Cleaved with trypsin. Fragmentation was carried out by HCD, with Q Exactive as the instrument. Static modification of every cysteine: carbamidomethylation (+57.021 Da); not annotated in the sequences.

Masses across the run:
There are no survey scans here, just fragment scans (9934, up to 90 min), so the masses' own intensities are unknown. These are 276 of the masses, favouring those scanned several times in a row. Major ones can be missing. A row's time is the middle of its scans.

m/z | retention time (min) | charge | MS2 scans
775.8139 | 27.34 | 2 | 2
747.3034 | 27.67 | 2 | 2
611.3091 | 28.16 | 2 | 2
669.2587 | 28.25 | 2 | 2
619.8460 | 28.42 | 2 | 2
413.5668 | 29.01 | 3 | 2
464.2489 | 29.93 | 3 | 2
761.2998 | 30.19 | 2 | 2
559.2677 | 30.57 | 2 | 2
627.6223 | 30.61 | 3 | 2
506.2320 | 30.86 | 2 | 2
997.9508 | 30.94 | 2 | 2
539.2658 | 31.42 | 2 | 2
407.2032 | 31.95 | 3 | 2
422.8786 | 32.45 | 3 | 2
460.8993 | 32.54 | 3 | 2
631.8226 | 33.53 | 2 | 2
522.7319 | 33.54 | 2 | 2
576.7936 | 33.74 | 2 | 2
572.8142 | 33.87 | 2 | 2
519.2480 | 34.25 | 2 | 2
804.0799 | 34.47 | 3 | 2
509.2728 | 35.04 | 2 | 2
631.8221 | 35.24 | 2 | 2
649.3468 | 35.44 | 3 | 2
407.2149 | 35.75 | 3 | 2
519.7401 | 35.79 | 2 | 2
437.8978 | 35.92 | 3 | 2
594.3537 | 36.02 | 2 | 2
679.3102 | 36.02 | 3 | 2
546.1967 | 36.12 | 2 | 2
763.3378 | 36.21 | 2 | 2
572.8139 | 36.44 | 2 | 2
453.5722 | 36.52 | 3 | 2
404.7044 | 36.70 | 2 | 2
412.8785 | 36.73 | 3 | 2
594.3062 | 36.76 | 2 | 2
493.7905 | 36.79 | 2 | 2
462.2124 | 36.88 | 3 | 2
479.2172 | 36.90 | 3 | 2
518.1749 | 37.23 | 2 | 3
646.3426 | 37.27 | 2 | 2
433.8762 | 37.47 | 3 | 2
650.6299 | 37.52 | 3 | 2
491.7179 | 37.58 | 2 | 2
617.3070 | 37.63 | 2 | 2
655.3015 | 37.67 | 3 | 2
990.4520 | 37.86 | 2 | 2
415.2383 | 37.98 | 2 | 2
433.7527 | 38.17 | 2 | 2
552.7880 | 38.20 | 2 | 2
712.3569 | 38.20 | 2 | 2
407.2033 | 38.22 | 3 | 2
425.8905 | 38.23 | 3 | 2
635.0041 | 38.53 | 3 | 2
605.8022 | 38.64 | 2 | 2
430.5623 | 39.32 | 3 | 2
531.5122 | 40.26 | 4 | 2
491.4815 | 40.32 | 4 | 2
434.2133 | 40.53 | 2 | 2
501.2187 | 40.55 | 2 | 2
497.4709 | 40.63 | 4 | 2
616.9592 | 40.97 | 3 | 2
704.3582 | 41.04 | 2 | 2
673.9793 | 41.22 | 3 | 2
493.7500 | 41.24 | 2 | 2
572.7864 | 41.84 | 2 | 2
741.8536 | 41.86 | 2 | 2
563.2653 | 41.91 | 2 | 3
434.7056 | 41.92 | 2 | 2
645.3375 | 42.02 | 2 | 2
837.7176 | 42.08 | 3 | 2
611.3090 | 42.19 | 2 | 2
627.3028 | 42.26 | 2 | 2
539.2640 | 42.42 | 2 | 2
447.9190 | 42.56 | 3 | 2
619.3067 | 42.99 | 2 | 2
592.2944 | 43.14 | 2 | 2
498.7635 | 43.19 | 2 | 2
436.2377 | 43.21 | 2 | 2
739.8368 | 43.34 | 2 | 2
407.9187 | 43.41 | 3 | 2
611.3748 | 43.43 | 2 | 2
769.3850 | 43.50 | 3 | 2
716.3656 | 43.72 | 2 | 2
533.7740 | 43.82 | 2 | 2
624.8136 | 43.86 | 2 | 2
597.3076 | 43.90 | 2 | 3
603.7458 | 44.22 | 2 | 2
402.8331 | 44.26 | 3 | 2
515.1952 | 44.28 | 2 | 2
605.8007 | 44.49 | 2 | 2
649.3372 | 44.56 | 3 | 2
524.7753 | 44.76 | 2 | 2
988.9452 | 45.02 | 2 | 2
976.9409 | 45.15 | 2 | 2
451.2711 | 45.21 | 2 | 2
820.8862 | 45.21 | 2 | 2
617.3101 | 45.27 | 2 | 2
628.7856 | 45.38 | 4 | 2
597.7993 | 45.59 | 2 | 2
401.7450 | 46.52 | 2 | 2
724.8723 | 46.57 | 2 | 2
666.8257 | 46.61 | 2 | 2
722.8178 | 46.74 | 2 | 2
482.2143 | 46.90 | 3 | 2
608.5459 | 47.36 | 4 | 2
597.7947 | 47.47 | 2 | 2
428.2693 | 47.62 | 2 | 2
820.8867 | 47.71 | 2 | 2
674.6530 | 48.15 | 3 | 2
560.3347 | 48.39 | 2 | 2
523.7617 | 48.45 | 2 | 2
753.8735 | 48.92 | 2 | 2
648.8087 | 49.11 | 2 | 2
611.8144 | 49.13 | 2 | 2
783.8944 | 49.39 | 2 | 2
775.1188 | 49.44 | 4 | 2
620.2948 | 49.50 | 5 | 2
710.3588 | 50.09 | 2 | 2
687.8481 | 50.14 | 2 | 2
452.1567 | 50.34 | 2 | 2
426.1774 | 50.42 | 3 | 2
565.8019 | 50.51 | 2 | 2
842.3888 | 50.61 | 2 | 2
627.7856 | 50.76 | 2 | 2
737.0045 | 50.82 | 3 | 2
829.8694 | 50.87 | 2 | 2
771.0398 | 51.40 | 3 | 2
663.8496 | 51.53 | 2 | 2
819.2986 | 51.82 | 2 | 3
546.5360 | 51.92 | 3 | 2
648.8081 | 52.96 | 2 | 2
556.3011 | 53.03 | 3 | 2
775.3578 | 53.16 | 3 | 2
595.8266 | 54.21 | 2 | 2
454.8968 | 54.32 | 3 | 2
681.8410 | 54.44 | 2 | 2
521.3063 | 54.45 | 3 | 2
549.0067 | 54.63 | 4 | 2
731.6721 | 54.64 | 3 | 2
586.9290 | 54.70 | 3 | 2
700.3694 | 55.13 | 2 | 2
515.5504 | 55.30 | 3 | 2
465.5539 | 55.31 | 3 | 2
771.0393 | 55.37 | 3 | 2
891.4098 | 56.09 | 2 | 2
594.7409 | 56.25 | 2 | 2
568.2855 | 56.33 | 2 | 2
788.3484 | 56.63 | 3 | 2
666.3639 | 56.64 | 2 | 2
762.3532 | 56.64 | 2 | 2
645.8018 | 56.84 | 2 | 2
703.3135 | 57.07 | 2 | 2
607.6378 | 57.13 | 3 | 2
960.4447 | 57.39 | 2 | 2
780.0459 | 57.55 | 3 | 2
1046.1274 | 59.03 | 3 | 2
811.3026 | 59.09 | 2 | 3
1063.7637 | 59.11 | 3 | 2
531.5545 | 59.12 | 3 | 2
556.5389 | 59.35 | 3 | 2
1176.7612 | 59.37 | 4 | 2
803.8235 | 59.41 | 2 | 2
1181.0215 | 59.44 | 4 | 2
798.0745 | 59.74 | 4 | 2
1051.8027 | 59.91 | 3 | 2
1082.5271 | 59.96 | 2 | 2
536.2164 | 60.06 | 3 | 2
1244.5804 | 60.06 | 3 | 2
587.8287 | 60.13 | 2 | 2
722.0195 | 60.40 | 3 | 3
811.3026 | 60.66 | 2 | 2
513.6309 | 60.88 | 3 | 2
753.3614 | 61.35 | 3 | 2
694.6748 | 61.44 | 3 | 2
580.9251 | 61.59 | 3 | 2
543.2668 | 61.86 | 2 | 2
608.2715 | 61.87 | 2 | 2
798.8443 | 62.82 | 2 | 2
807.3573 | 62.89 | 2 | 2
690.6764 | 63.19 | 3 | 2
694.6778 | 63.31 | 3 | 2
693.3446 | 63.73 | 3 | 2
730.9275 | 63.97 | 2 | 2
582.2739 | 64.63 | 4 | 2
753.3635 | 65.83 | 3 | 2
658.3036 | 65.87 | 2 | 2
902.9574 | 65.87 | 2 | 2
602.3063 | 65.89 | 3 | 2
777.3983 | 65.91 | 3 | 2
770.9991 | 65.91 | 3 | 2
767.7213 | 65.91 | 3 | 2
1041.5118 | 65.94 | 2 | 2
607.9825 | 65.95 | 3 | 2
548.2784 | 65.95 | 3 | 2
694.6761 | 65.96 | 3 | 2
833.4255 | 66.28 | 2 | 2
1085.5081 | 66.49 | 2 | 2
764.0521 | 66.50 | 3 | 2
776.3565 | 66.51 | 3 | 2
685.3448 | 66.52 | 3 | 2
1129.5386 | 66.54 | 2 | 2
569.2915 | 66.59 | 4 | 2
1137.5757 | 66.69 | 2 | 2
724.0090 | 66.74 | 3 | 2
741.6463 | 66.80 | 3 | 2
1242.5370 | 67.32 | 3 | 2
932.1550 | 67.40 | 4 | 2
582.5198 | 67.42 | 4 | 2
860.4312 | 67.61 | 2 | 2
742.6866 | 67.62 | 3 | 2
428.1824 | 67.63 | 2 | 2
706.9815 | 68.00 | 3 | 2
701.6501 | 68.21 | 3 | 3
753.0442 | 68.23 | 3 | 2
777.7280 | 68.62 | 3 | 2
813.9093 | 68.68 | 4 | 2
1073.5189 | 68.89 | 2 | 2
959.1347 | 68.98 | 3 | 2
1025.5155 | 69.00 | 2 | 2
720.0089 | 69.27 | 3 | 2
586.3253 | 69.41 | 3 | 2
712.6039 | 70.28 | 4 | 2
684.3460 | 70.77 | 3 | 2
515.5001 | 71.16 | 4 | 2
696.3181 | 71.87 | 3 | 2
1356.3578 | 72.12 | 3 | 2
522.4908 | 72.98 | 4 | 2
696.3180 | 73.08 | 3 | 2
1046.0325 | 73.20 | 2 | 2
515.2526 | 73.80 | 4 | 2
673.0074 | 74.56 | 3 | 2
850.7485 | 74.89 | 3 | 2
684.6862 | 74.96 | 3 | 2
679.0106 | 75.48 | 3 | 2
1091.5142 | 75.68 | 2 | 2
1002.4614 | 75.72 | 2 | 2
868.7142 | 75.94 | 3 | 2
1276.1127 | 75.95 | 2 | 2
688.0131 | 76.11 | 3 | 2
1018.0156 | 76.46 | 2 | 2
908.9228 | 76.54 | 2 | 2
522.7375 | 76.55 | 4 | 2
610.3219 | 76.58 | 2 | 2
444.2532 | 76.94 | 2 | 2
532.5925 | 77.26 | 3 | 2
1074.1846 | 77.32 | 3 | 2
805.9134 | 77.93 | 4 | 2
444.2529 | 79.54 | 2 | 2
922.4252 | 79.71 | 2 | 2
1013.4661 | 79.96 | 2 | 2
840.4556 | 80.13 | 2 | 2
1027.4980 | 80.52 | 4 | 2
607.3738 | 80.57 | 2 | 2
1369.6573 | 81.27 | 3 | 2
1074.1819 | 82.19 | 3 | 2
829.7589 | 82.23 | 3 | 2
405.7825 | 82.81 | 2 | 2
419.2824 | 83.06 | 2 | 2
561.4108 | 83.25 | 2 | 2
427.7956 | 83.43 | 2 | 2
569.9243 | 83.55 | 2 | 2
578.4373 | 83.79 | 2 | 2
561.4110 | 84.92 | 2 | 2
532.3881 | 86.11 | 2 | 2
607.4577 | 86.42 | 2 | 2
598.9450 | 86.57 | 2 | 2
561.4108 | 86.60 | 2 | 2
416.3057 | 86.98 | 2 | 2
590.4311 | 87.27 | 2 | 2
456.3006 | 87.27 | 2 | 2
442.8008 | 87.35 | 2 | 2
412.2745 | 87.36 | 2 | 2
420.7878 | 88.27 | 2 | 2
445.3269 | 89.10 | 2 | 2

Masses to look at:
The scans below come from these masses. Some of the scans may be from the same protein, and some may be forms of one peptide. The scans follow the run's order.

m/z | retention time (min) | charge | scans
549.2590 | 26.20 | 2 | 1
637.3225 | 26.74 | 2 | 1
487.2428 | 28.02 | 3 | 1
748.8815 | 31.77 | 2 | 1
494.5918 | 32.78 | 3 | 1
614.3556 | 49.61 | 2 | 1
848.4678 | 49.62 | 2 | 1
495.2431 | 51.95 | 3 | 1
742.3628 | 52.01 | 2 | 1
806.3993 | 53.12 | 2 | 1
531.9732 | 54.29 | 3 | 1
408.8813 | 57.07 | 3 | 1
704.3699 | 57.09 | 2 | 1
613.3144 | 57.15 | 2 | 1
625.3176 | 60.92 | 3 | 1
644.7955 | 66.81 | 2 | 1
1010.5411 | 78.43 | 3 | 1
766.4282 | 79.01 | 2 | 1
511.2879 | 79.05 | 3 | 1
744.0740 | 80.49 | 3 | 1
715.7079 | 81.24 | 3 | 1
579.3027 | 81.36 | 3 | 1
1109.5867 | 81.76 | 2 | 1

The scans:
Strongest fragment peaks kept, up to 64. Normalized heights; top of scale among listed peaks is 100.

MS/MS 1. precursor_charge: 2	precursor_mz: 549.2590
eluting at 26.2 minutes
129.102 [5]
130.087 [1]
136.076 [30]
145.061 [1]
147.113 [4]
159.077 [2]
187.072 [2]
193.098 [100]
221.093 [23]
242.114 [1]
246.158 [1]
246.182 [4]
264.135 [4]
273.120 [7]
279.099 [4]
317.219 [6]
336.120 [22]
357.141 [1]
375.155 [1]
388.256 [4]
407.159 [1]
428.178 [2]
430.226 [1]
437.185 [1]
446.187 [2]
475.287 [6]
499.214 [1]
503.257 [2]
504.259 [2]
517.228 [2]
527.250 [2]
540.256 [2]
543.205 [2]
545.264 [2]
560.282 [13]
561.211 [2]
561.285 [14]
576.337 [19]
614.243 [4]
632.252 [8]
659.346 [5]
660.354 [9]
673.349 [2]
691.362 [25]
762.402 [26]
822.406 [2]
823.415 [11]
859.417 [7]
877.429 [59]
Identified fragments: 147.113: y1 | 246.182: y2 | 317.219: y3 | 388.256: y4 | 475.287: y5 | 576.337: y6 | 691.362: y7 | 762.402: y8 | 877.429: y9 | 221.093: b2 | 336.120: b3 | 407.159: b4 | 129.102: y1-18 | 130.087: y1-17 | 673.349: y7-18 | 859.417: y9-18 | 193.098: a2 | 540.256: p-18^2 | 159.077: internal SA | 187.072: internal DA | 279.099: internal YD | 375.155: internal ADTS | 136.076: Y immonium
Assignment: GYDADTSAAVK
How sure: secure

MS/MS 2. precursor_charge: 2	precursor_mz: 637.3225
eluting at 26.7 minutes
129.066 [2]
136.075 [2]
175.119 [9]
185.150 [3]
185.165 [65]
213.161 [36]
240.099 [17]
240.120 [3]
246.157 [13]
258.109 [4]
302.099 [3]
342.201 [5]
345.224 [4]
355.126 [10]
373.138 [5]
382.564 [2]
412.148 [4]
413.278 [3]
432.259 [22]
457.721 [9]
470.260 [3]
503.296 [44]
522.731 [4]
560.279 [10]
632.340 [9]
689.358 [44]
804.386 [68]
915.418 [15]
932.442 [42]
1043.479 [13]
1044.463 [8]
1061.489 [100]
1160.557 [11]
Identified fragments: 175.119: y1 | 246.157: y2 | 345.224: y3 | 432.259: y4 | 503.296: y5 | 632.340: y6 | 689.358: y7 | 804.386: y8 | 932.442: y9 | 1061.489: y10 | 1160.557: y11 | 213.161: b2 | 342.201: b3 | 470.260: b4 | 915.418: y9-17 | 457.721: y9-18^2 | 1043.479: y10-18 | 1044.463: y10-17 | 522.731: y10-17^2 | 185.165: a2 | 240.099: internal EQ-18 | 258.109: internal EQ | 302.099: internal DGE | 355.126: internal EQD-18 | 373.138: internal EQD
Assignment: IVEQDGEASVAR
How sure: secure

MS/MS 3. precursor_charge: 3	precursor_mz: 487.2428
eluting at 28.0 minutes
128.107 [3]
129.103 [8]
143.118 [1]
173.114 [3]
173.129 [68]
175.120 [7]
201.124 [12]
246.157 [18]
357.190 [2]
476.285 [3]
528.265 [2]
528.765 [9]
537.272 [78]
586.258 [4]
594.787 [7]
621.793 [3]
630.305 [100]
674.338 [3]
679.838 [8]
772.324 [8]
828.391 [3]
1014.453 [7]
Identified fragments: 175.120: y1 | 246.157: y2 | 537.272: y9^2 | 594.787: y10^2 | 630.305: y11^2 | 679.838: y12^2 | 201.124: b2 | 357.190: y3-18 | 528.265: y9-18^2 | 528.765: y9-17^2 | 621.793: y11-17^2 | 173.129: a2
Assignment: TVADQRDADLEAR
How sure: secure

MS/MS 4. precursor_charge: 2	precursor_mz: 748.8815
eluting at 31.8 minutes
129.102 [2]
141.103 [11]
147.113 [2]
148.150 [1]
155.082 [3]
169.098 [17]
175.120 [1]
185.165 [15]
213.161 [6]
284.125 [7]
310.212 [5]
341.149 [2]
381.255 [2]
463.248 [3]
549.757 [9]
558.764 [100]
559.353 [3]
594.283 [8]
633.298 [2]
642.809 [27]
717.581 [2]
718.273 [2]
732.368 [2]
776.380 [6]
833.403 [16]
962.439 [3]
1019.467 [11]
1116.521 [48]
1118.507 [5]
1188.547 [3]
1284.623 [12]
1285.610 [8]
Identified fragments: 147.113: y1 | 463.248: y4 | 776.380: y7 | 833.403: y8 | 962.439: y9 | 1019.467: y10 | 1116.521: y11 | 558.764: y11^2 | 594.283: y12^2 | 642.809: y13^2 | 213.161: b2 | 310.212: b3 | 381.255: b4 | 129.102: y1-18 | 549.757: y11-18^2 | 185.165: a2 | 141.103: internal PA-28 | 155.082: internal PG | 169.098: internal PA | 284.125: internal PGE | 341.149: internal PGEG
Assignment: VLPAPGEGPSESTQK
How sure: secure

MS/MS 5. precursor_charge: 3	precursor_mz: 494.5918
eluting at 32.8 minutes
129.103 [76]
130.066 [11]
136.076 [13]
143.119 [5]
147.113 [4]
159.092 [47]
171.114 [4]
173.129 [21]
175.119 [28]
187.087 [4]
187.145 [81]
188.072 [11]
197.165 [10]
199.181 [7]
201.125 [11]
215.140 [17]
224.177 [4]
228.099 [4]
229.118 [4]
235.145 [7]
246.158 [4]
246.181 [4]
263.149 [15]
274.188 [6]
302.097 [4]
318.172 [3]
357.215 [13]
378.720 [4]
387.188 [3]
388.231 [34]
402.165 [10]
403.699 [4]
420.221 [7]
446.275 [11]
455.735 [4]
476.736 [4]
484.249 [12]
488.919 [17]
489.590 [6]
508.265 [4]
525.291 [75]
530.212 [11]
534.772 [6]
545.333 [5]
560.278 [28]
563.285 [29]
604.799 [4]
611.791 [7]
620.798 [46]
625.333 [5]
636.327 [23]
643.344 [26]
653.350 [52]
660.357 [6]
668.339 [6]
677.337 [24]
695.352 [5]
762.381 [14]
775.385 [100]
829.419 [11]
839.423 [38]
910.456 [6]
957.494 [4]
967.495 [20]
Identified fragments: 175.119: y1 | 274.188: y2 | 388.231: y3 | 525.291: y4 | 263.149: y4^2 | 653.350: y5 | 839.423: y6 | 420.221: y6^2 | 910.456: y7 | 455.735: y7^2 | 967.495: y8 | 484.249: y8^2 | 534.772: y9^2 | 563.285: y10^2 | 620.798: y11^2 | 677.337: y12^2 | 357.215: b3 | 643.344: b7 | 829.419: b8 | 957.494: b9 | 604.799: b11^2 | 508.265: y4-17 | 636.327: y5-17 | 611.791: y11-18^2 | 668.339: y12-18^2 | 224.177: b2-18 | 625.333: b7-18 | 488.919: p-17^3 | 201.125: internal LD-28 | 229.118: internal LD | 387.188: internal LDGT | 159.092: W immonium
Assignment: KLDGTGAWQHNVR
How sure: secure

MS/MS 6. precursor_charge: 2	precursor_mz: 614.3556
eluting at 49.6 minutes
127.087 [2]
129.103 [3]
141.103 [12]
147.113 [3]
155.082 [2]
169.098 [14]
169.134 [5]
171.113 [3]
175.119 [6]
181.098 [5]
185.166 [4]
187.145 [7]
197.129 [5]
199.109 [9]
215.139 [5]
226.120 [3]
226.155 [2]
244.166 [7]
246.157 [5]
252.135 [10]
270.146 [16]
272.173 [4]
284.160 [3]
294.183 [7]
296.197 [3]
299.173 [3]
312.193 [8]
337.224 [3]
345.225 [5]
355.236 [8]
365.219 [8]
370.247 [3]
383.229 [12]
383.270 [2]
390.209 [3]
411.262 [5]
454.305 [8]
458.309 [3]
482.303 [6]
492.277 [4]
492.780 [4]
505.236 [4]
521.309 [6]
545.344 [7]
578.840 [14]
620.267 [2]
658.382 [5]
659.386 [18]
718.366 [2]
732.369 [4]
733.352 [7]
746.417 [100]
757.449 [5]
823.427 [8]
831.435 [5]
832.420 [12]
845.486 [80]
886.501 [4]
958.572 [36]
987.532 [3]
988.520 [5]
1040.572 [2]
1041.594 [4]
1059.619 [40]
Identified fragments: 175.119: y1 | 246.157: y2 | 345.225: y3 | 458.309: y4 | 545.344: y5 | 659.386: y6 | 746.417: y7 | 845.486: y8 | 958.572: y9 | 1059.619: y10 | 578.840: y11^2 | 169.098: b2 | 270.146: b3 | 383.229: b4 | 482.303: b5 | 521.309: y10-18^2 | 252.135: b3-18 | 365.219: b4-18 | 141.103: a2 | 355.236: a4 | 454.305: a5 | 171.113: internal VA | 181.098: internal PT-18 | 187.145: internal TL-28 | 197.129: internal TL-18 | 199.109: internal PT | 215.139: internal TL | 294.183: internal PTL-18 | 312.193: internal PTL | 411.262: internal PTLV
Assignment: APTLVSNSLVAR
How sure: secure

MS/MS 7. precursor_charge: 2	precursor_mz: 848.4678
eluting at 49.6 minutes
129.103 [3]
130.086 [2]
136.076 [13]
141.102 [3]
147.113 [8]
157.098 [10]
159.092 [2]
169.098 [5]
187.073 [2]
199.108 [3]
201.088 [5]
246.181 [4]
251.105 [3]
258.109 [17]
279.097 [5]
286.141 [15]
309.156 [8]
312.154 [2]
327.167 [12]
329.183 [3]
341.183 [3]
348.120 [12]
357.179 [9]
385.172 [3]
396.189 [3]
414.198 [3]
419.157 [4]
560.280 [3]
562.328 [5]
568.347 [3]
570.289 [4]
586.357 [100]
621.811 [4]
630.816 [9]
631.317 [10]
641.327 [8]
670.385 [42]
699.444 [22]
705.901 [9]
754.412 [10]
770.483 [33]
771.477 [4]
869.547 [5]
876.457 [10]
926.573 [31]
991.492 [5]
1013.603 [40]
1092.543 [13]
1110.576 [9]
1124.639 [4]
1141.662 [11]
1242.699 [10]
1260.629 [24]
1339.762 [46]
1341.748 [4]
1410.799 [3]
Identified fragments: 147.113: y1 | 246.181: y2 | 586.357: y6 | 699.444: y7 | 770.483: y8 | 869.547: y9 | 926.573: y10 | 1013.603: y11 | 1141.662: y12 | 1242.699: y13 | 1339.762: y14 | 670.385: y14^2 | 1410.799: y15 | 705.901: y15^2 | 157.098: b2 | 286.141: b3 | 357.179: b4 | 1110.576: b12 | 130.086: y1-17 | 568.347: y6-18 | 1124.639: y12-17 | 562.328: y12-18^2 | 129.103: a2 | 329.183: a4 | 141.102: internal AP-28 | 169.098: internal AP | 187.073: internal GE | 199.108: internal PT | 201.088: internal EA | 258.109: internal GEA | 309.156: internal PTQ-18 | 327.167: internal PTQ | 341.183: internal PGSV | 414.198: internal PTQS | 570.289: internal PTQSGV
Assignment: VGEAPTQSGVALPGSVVK
How sure: secure

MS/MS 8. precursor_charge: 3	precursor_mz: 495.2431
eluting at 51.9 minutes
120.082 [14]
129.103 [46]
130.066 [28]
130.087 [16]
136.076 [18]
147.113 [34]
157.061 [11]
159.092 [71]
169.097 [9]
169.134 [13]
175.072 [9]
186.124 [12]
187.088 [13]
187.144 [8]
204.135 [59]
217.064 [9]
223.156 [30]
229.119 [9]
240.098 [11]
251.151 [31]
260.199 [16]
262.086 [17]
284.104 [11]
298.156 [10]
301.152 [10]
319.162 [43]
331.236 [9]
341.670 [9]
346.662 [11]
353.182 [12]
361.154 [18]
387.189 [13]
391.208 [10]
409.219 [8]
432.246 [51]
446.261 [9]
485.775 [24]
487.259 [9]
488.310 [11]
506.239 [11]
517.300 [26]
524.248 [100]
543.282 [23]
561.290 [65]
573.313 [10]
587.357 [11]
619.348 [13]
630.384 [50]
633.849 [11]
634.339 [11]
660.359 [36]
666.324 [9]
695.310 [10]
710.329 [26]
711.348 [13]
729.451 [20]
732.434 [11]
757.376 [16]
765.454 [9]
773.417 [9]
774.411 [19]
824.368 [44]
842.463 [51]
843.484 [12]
Identified fragments: 147.113: y1 | 204.135: y2 | 319.162: y3 | 432.246: y4 | 561.290: y5 | 660.359: y6 | 251.151: b2 | 409.219: b4 | 524.248: b5 | 710.329: b6 | 824.368: b7 | 129.103: y1-18 | 130.087: y1-17 | 186.124: y2-18 | 301.152: y3-18 | 543.282: y5-18 | 757.376: y7-17 | 391.208: b4-18 | 506.239: b5-18 | 346.662: b6-18^2 | 223.156: a2 | 229.119: internal VE | 387.189: internal IGTD | 159.092: W immonium
Assignment: HIGTDWNVEIDGK
How sure: secure
Looks chimeric with: M(+15.99)NVLADALK (2+, m/z 495.77): 260.199: y2 | 262.086: b2 | 331.236: y3 | 361.154: b3 | 446.261: y4 | 517.300: y5 | 630.384: y6 | 729.451: y7

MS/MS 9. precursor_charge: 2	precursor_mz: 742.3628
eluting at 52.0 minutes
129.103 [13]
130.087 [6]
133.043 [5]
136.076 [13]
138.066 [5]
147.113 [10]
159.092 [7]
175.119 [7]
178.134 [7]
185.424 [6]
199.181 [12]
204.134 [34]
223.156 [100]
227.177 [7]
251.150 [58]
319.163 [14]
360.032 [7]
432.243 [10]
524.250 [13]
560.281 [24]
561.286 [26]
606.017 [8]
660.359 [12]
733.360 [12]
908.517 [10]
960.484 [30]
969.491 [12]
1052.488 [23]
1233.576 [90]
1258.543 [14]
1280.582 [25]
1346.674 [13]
Same neutral mass as scan 8, in a different charge state and at about the same time. The peaks in common include that scan's b2, b5, y1, y2, y3, y4, y5 and y6.
Identified fragments: 147.113: y1 | 204.134: y2 | 319.163: y3 | 432.243: y4 | 561.286: y5 | 660.359: y6 | 960.484: y8 | 1233.576: y11 | 1346.674: y12 | 251.150: b2 | 524.250: b5 | 1052.488: b9 | 1280.582: b11 | 129.103: y1-18 | 130.087: y1-17 | 223.156: a2 | 733.360: p-18^2 | 159.092: W immonium
Assignment: HIGTDWNVEIDGK
How sure: secure

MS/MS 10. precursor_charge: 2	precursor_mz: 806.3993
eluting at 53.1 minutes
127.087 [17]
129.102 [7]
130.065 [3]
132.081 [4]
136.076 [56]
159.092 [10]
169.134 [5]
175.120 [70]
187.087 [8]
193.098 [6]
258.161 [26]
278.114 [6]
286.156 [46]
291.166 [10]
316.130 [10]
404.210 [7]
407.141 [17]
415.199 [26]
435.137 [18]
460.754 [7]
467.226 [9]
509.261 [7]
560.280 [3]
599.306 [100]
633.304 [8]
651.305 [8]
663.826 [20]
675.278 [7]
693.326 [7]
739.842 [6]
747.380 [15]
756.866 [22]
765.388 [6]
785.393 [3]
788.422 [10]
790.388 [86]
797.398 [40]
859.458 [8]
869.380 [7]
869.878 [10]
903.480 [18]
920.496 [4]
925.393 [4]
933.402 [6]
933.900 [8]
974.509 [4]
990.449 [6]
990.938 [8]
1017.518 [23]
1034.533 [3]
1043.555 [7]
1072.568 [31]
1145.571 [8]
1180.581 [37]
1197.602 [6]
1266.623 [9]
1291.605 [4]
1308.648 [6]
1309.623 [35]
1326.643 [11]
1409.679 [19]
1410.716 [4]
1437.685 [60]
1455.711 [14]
Identified fragments: 175.120: y1 | 467.226: y3 | 404.210: y6^2 | 920.496: y7 | 460.754: y7^2 | 1034.533: y8 | 1197.602: y9 | 599.306: y9^2 | 1326.643: y10 | 663.826: y10^2 | 756.866: y11^2 | 286.156: b2 | 415.199: b3 | 1145.571: b9 | 1308.648: b10 | 1437.685: b11 | 790.388: y6-17 | 1017.518: y8-17 | 509.261: y8-17^2 | 1180.581: y9-17 | 1309.623: y10-17 | 675.278: b5-17 | 1291.605: b10-17 | 258.161: a2 | 1409.679: a11 | 797.398: p-18^2 | 278.114: internal YN | 316.130: internal WE | 633.304: internal PSRYE | 136.076: Y immonium | 159.092: W immonium
Assignment: VWEYNLPSRYER
How sure: secure

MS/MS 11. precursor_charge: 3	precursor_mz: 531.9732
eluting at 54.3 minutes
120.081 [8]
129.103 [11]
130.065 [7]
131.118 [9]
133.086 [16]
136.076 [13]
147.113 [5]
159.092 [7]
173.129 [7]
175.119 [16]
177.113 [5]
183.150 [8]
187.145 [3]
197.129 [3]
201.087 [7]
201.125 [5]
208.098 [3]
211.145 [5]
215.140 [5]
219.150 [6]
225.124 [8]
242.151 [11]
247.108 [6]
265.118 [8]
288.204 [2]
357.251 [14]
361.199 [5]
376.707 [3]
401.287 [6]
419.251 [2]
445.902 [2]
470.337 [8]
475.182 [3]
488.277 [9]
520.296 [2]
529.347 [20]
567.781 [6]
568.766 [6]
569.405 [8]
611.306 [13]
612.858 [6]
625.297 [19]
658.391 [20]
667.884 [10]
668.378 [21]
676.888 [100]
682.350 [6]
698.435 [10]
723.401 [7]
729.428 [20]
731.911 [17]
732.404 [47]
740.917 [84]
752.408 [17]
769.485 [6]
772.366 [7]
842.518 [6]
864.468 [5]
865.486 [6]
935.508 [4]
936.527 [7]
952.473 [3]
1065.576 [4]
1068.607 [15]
Identified fragments: 175.119: y1 | 288.204: y2 | 401.287: y3 | 529.347: y4 | 658.391: y5 | 729.428: y6 | 842.518: y7 | 1068.607: y9 | 612.858: y10^2 | 676.888: y11^2 | 740.917: y12^2 | 242.151: b2 | 752.408: b6 | 376.707: b6^2 | 865.486: b7 | 936.527: b8 | 1065.576: b9 | 667.884: y11-18^2 | 668.378: y11-17^2 | 731.911: y12-18^2 | 732.404: y12-17^2 | 225.124: b2-17 | 201.087: internal AE
Assignment: IQQRPEIAEQLLR
How sure: secure

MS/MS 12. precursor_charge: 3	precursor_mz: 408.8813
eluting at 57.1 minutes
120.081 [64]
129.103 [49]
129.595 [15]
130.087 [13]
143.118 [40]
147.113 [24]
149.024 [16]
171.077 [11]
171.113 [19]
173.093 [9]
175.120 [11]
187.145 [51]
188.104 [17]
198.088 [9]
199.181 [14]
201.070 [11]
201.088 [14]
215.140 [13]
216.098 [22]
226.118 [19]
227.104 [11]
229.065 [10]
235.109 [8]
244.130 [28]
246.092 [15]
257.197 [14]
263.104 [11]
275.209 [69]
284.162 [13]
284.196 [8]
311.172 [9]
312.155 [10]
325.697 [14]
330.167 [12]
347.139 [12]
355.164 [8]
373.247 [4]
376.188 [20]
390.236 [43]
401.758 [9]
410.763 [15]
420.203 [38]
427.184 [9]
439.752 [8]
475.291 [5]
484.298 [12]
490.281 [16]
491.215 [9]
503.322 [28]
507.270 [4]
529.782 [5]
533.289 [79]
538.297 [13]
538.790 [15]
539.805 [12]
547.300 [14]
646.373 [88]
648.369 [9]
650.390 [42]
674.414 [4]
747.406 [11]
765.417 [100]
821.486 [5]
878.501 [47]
Identified fragments: 147.113: y1 | 275.209: y2 | 390.236: y3 | 503.322: y4 | 650.390: y5 | 325.697: y5^2 | 765.417: y6 | 878.501: y7 | 439.752: y7^2 | 490.281: y8^2 | 547.300: y9^2 | 246.092: b2 | 347.139: b3 | 129.103: y1-18 | 130.087: y1-17 | 257.197: y2-18 | 129.595: y2-17^2 | 747.406: y6-18 | 538.297: y9-18^2 | 538.790: y9-17^2 | 229.065: b2-17 | 187.145: internal TL-28 | 188.104: internal NT-28 | 198.088: internal NT-18 | 215.140: internal TL | 216.098: internal NT | 235.109: internal DF-28 | 244.130: internal DK | 263.104: internal DF | 312.155: internal TLD-18 | 330.167: internal TLD | 376.188: internal LDF | 491.215: internal DFLD | 120.081: F immonium
Assignment: MNTLDFLDKK
How sure: secure

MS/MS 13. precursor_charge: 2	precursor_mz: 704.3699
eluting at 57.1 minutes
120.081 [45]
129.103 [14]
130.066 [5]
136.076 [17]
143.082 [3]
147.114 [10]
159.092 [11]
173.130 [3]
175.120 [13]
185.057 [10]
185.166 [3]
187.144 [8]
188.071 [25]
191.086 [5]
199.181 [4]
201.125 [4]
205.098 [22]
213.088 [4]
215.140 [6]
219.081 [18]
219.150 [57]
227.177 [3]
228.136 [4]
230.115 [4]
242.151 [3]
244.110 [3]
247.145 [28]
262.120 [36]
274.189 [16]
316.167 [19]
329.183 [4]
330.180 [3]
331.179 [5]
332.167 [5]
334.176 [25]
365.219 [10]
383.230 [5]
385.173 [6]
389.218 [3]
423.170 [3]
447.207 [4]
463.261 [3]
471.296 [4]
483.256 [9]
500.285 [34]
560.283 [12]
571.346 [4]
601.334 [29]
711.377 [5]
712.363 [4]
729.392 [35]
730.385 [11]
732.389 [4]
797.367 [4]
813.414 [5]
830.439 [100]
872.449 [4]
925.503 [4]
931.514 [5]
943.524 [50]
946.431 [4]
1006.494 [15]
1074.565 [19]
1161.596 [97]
Identified fragments: 175.120: y1 | 274.189: y2 | 500.285: y4 | 601.334: y5 | 729.392: y6 | 830.439: y7 | 943.524: y8 | 1074.565: y9 | 1161.596: y10 | 247.145: b2 | 334.176: b3 | 483.256: y4-17 | 711.377: y6-18 | 712.363: y6-17 | 813.414: y7-17 | 463.261: y8-18^2 | 316.167: b3-18 | 447.207: b4-18 | 219.150: a2 | 187.144: internal LT-28 | 191.086: internal SM-28 | 215.140: internal LT | 219.081: internal SM | 230.115: internal TQ | 332.167: internal SML | 120.081: F immonium
Assignment: FVSMLTQTPEVR
How sure: secure

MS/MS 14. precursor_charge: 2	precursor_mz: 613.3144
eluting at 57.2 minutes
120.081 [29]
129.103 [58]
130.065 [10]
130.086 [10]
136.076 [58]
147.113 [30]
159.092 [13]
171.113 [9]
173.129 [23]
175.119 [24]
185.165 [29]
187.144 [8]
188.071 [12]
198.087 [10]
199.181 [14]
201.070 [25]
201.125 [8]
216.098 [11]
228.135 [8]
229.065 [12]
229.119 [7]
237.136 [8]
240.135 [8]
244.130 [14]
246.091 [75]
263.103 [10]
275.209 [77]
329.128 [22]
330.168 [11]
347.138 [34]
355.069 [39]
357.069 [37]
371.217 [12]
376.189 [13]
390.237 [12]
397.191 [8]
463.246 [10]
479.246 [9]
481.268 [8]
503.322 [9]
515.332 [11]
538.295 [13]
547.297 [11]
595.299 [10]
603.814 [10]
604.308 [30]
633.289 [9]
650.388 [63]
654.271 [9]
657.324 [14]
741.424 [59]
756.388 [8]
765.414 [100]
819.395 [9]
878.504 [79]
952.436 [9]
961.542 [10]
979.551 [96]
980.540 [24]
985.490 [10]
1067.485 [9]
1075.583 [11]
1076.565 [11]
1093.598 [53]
Identified fragments: 147.113: y1 | 275.209: y2 | 390.237: y3 | 503.322: y4 | 650.388: y5 | 765.414: y6 | 878.504: y7 | 979.551: y8 | 1093.598: y9 | 547.297: y9^2 | 246.091: b2 | 347.138: b3 | 129.103: y1-18 | 130.086: y1-17 | 961.542: y8-18 | 481.268: y8-18^2 | 1075.583: y9-18 | 1076.565: y9-17 | 538.295: y9-18^2 | 229.065: b2-17 | 329.128: b3-18 | 603.814: p-18^2 | 604.308: p-17^2 | 198.087: internal NT-18 | 201.125: internal LD-28 | 216.098: internal NT | 229.119: internal LD | 244.130: internal DK | 263.103: internal DF | 330.168: internal TLD | 376.189: internal LDF | 120.081: F immonium
Assignment: MNTLDFLDKK isolated at M+1
How sure: probable

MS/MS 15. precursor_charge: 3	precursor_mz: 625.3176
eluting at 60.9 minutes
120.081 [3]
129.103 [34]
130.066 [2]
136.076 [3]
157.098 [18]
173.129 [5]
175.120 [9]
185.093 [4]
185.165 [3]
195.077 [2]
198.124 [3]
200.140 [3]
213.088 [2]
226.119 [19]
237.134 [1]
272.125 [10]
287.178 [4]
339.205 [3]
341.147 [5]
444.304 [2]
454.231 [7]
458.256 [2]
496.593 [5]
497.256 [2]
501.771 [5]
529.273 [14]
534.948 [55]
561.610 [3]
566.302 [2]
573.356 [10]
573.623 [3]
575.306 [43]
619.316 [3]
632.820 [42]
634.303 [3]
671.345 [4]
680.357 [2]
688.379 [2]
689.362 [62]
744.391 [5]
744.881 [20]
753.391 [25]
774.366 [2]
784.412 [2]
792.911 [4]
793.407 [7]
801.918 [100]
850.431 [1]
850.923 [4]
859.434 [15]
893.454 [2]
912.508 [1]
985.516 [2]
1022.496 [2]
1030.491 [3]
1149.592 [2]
Identified fragments: 175.120: y1 | 444.304: y3 | 287.178: y4^2 | 688.379: y5 | 458.256: y7^2 | 501.771: y8^2 | 575.306: y9^2 | 632.820: y10^2 | 689.362: y11^2 | 753.391: y12^2 | 801.918: y13^2 | 534.948: y13^3 | 859.434: y14^2 | 157.098: b2 | 272.125: b3 | 671.345: y5-17 | 985.516: y8-17 | 566.302: y9-18^2 | 680.357: y11-18^2 | 744.391: y12-18^2 | 744.881: y12-17^2 | 792.911: y13-18^2 | 793.407: y13-17^2 | 850.923: y14-17^2 | 129.103: a2 | 619.316: p-18^3 | 185.093: internal DP-28 | 198.124: internal PQ-28 | 213.088: internal DP | 226.119: internal PQ | 339.205: internal PQI | 341.147: internal DPQ | 454.231: internal DPQI | 120.081: F immonium
Assignment: GVDPQIDFSNIDEIRR
How sure: secure

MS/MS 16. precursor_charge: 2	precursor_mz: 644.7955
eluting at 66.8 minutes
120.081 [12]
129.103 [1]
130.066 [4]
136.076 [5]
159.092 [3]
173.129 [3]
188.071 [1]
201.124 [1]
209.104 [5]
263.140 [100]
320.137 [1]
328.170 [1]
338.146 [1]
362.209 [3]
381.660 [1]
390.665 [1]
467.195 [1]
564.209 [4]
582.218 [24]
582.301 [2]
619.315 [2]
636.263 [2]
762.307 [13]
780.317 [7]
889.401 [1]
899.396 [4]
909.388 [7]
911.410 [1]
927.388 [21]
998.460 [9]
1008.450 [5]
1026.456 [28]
Identified fragments: 263.140: y2 | 362.209: y3 | 209.104: b2 | 338.146: b3 | 467.195: b4 | 582.218: b5 | 780.317: b7 | 390.665: b7^2 | 927.388: b8 | 1026.456: b9 | 320.137: b3-18 | 564.209: b5-18 | 762.307: b7-18 | 381.660: b7-18^2 | 1008.450: b9-18 | 899.396: a8 | 998.460: a9 | 120.081: F immonium
Assignment: HAEEDPTFVPF
How sure: secure

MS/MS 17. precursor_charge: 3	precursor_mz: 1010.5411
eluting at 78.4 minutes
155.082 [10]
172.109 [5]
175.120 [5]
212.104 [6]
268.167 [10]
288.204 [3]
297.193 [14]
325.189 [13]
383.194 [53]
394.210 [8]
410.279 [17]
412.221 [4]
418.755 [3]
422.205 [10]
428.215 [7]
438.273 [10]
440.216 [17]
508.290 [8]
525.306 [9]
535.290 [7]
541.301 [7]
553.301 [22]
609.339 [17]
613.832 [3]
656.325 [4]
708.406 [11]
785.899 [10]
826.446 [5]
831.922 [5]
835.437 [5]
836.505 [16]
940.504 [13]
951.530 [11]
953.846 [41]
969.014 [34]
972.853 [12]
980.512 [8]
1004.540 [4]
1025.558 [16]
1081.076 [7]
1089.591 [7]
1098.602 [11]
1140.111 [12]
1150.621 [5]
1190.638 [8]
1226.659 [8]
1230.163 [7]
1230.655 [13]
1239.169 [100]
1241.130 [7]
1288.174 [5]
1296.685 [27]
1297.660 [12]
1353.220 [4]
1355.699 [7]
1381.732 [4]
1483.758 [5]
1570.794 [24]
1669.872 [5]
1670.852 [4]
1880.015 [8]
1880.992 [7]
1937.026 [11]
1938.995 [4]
Identified fragments: 175.120: y1 | 288.204: y2 | 508.290: y4 | 609.339: y5 | 708.406: y6 | 836.505: y7 | 418.755: y7^2 | 951.530: y8 | 1098.602: y9 | 1226.659: y10 | 613.832: y10^2 | 1355.699: y11 | 1483.758: y12 | 1570.794: y13 | 785.899: y13^2 | 1669.872: y14 | 835.437: y14^2 | 1880.015: y16 | 940.504: y16^2 | 1937.026: y17 | 969.014: y17^2 | 1025.558: y18^2 | 1089.591: y19^2 | 1140.111: y20^2 | 1190.638: y21^2 | 1239.169: y22^2 | 1296.685: y23^2 | 1353.220: y24^2 | 1381.732: y25^2 | 953.846: y26^3 | 972.853: y27^3 | 268.167: b3 | 325.189: b4 | 438.273: b5 | 553.301: b6 | 980.512: b10 | 1150.621: b12 | 1081.076: y19-17^2 | 1230.163: y22-18^2 | 1288.174: y23-17^2 | 535.290: b6-18 | 1230.655: b13-17 | 297.193: a4 | 410.279: a5 | 525.306: a6 | 1004.540: p-18^3 | 155.082: internal GP | 212.104: internal GPG | 383.194: internal PGLD | 428.215: internal PTTQ | 541.301: internal PTTQL
Assignment: IGPGLDPTTQLGPLVSQEQFDKVTGYLR
How sure: secure

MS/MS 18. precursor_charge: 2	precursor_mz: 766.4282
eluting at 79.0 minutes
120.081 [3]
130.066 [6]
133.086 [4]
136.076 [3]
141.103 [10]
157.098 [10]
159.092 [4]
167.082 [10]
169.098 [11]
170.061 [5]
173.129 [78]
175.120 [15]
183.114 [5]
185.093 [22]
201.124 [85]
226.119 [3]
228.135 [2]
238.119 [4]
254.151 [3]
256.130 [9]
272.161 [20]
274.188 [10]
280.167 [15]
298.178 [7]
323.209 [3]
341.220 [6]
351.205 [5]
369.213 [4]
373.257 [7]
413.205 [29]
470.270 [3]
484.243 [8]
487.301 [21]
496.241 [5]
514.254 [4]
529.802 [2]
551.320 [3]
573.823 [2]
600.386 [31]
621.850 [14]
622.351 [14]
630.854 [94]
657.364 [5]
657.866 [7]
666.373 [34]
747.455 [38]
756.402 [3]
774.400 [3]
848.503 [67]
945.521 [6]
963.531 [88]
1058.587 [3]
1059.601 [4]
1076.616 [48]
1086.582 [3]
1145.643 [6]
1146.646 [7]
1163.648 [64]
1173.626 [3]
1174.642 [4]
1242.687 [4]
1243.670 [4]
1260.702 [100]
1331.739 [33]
Identified fragments: 175.120: y1 | 274.188: y2 | 373.257: y3 | 487.301: y4 | 600.386: y5 | 747.455: y6 | 848.503: y7 | 963.531: y8 | 1076.616: y9 | 1163.648: y10 | 1260.702: y11 | 630.854: y11^2 | 1331.739: y12 | 666.373: y12^2 | 201.124: b2 | 272.161: b3 | 369.213: b4 | 470.270: y4-17 | 945.521: y8-18 | 529.802: y9-18^2 | 1145.643: y10-18 | 1242.687: y11-18 | 1243.670: y11-17 | 621.850: y11-18^2 | 657.364: y12-18^2 | 657.866: y12-17^2 | 183.114: b2-18 | 254.151: b3-18 | 351.205: b4-18 | 551.320: b6-18 | 173.129: a2 | 341.220: a4 | 141.103: internal AP-28 | 157.098: internal PS-28 | 167.082: internal PS-18 | 169.098: internal AP | 185.093: internal PS | 228.135: internal LN | 238.119: internal APS-18 | 256.130: internal APS | 280.167: internal PSL-18 | 298.178: internal PSL | 413.205: internal PSLD | 514.254: internal PSLDT | 120.081: F immonium | 622.351: y11-18^2 isotope | 1146.646: y10-18 isotope
Assignment: TVAPSLDTFLNVVR
How sure: secure

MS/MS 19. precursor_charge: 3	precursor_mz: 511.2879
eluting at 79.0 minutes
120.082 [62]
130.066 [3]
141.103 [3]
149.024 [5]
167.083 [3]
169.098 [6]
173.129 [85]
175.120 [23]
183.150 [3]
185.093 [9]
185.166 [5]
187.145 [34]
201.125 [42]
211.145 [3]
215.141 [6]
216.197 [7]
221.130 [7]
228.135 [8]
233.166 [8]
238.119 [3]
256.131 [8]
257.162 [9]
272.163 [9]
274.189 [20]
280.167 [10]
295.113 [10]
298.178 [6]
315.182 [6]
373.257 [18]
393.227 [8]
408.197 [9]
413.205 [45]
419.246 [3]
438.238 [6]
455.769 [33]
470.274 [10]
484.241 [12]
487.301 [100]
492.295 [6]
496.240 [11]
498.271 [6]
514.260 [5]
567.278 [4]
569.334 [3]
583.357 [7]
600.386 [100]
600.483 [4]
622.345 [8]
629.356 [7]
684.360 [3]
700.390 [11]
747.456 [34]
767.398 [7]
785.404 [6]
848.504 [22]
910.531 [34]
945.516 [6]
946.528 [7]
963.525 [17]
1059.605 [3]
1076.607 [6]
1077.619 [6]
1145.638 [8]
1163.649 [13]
Same neutral mass as scan 18, at another charge and at about the same time. Shared peaks include scan 18's y3, y4, y5, y6, y7, y8, y9 and y10.
Identified fragments: 175.120: y1 | 274.189: y2 | 373.257: y3 | 487.301: y4 | 600.386: y5 | 747.456: y6 | 848.504: y7 | 963.525: y8 | 1076.607: y9 | 1163.649: y10 | 201.125: b2 | 272.163: b3 | 569.334: b6 | 684.360: b7 | 785.404: b8 | 257.162: y2-17 | 470.274: y4-17 | 583.357: y5-17 | 945.516: y8-18 | 1145.638: y10-18 | 622.345: y11-17^2 | 438.238: b5-18 | 767.398: b8-18 | 173.129: a2 | 141.103: internal AP-28 | 167.083: internal PS-18 | 169.098: internal AP | 185.093: internal PS | 228.135: internal LN | 238.119: internal APS-18 | 256.131: internal APS | 280.167: internal PSL-18 | 298.178: internal PSL | 413.205: internal PSLD | 120.082: F immonium | 1077.619: y9 isotope
Assignment: TVAPSLDTFLNVVR
How sure: secure

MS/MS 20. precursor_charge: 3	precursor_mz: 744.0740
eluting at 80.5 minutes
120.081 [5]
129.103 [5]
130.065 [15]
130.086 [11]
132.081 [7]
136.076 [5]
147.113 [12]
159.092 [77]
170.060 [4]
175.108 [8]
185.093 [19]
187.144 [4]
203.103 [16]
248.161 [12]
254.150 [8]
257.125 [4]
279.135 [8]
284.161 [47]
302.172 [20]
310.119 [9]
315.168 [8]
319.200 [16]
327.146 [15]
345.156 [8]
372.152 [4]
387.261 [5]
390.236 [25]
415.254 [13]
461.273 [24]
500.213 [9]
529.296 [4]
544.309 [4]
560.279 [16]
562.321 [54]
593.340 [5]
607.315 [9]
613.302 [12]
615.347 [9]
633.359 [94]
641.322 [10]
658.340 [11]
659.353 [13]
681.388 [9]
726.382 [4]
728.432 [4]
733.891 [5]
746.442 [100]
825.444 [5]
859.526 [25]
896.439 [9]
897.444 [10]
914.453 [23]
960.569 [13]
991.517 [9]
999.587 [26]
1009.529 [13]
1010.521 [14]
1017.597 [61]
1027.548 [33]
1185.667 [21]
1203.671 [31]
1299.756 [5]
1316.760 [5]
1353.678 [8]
Identified fragments: 147.113: y1 | 248.161: y2 | 319.200: y3 | 390.236: y4 | 461.273: y5 | 562.321: y6 | 633.359: y7 | 746.442: y8 | 859.526: y9 | 960.569: y10 | 1017.597: y11 | 1203.671: y12 | 1316.760: y13 | 203.103: b2 | 302.172: b3 | 415.254: b4 | 529.296: b5 | 658.340: b6 | 914.453: b8 | 1027.548: b9 | 129.103: y1-18 | 130.086: y1-17 | 544.309: y6-18 | 615.347: y7-18 | 728.432: y8-18 | 999.587: y11-18 | 1185.667: y12-18 | 593.340: y12-18^2 | 185.093: b2-18 | 284.161: b3-18 | 641.322: b6-17 | 896.439: b8-18 | 1009.529: b9-18 | 1010.521: b9-17 | 1353.678: b12-18 | 175.108: a2 | 387.261: a4 | 257.125: internal QQ | 315.168: internal ATAA | 327.146: internal WGT-18 | 345.156: internal WGT | 372.152: internal NEQ | 500.213: internal NEQQ | 159.092: W immonium | 897.444: b8-18 isotope
Assignment: TTVLNEQQLWGTLLATAAATK
How sure: secure

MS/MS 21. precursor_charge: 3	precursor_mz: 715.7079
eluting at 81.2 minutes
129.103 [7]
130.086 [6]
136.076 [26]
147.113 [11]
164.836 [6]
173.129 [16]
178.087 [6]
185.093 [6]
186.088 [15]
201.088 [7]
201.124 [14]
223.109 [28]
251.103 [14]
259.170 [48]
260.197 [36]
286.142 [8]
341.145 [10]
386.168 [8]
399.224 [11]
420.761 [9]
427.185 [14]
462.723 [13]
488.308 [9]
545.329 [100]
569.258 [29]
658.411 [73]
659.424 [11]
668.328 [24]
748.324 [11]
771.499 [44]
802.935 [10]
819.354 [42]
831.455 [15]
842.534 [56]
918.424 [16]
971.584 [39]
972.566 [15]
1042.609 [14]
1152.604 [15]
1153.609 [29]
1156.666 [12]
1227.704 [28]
Identified fragments: 147.113: y1 | 260.197: y2 | 488.308: y4 | 545.329: y5 | 658.411: y6 | 771.499: y7 | 842.534: y8 | 971.584: y9 | 1042.609: y10 | 1156.666: y11 | 1227.704: y12 | 251.103: b2 | 748.324: b7 | 819.354: b8 | 918.424: b9 | 129.103: y1-18 | 130.086: y1-17 | 223.109: a2 | 185.093: internal SP | 186.088: internal AN | 201.088: internal AE | 286.142: internal VDA | 386.168: internal ANAE | 399.224: internal LGLD | 427.185: internal PDVD | 569.258: internal PDVDAA | 136.076: Y immonium
Assignment: YSPDVDAAVANAEAILGLDIK
How sure: secure

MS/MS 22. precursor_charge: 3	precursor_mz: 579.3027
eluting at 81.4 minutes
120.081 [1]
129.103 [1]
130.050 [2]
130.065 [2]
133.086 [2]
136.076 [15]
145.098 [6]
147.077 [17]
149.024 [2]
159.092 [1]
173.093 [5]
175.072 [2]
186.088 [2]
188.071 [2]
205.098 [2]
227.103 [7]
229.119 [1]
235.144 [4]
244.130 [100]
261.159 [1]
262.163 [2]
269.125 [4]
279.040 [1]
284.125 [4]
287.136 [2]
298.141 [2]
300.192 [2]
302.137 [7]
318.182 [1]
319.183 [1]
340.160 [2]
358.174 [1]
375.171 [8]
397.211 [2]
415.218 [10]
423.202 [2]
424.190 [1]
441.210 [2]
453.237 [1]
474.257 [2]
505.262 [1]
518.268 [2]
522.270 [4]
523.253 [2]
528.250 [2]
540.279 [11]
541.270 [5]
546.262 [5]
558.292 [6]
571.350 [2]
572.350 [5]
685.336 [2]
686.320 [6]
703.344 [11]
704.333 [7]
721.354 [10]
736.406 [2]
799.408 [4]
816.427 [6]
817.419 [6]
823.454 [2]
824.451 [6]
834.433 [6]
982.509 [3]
Identified fragments: 147.077: y1 | 244.130: y2 | 375.171: y3 | 173.093: b2 | 287.136: b3 | 358.174: b4 | 558.292: b6 | 721.354: b7 | 834.433: b8 | 130.050: y1-17 | 227.103: y2-17 | 269.125: b3-18 | 340.160: b4-18 | 441.210: b5-18 | 540.279: b6-18 | 703.344: b7-18 | 704.333: b7-17 | 816.427: b8-18 | 817.419: b8-17 | 145.098: a2 | 186.088: internal AN | 229.119: internal ID | 284.125: internal DSV-18 | 300.192: internal SVL | 302.137: internal DSV | 415.218: internal IDSV | 136.076: Y immonium
Assignment: TANATVYLIDSVLMPQ
How sure: secure

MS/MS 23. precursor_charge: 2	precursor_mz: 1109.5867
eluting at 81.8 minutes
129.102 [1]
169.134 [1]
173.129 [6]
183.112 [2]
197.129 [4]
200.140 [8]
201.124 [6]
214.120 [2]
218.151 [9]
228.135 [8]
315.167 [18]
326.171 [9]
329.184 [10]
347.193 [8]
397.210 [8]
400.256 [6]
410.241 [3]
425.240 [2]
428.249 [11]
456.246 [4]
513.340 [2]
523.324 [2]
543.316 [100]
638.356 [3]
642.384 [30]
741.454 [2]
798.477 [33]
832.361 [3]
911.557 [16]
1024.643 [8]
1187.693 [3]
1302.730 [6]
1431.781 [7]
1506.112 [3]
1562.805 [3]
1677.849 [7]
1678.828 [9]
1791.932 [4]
Identified fragments: 218.151: y2 | 347.193: y3 | 543.316: y5 | 642.384: y6 | 741.454: y7 | 798.477: y8 | 911.557: y9 | 1024.643: y10 | 1302.730: y12 | 1431.781: y13 | 1562.805: y14 | 1677.849: y15 | 201.124: b2 | 315.167: b3 | 428.249: b4 | 129.102: y1-18 | 200.140: y2-18 | 329.184: y3-18 | 183.112: b2-18 | 410.241: b4-18 | 523.324: b5-18 | 638.356: b6-18 | 173.129: a2 | 400.256: a4 | 169.134: internal VP-28 | 197.129: internal VP | 214.120: internal VN | 228.135: internal NL | 326.171: internal PVE | 397.210: internal PVEA | 425.240: internal VPVE | 456.246: internal NLLD
Assignment: TVNLLDMEDYLLGVVPVEAK
How sure: secure

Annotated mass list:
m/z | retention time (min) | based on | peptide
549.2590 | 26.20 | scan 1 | GYDADTSAAVK
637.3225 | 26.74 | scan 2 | IVEQDGEASVAR
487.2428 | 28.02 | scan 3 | TVADQRDADLEAR
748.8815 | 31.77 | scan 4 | VLPAPGEGPSESTQK
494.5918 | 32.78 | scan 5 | KLDGTGAWQHNVR
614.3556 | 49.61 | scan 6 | APTLVSNSLVAR
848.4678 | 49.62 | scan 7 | VGEAPTQSGVALPGSVVK
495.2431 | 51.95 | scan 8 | HIGTDWNVEIDGK
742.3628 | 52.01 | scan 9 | HIGTDWNVEIDGK
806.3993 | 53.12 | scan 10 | VWEYNLPSRYER
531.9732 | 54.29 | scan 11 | IQQRPEIAEQLLR
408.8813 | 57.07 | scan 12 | MNTLDFLDKK
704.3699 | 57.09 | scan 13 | FVSMLTQTPEVR
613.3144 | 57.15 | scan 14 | MNTLDFLDKK isolated at M+1
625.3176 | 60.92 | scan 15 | GVDPQIDFSNIDEIRR
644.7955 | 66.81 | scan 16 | HAEEDPTFVPF
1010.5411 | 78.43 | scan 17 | IGPGLDPTTQLGPLVSQEQFDKVTGYLR
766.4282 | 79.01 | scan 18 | TVAPSLDTFLNVVR
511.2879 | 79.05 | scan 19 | TVAPSLDTFLNVVR
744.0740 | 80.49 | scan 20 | TTVLNEQQLWGTLLATAAATK
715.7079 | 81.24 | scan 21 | YSPDVDAAVANAEAILGLDIK
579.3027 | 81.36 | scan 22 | TANATVYLIDSVLMPQ
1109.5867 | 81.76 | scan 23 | TVNLLDMEDYLLGVVPVEAK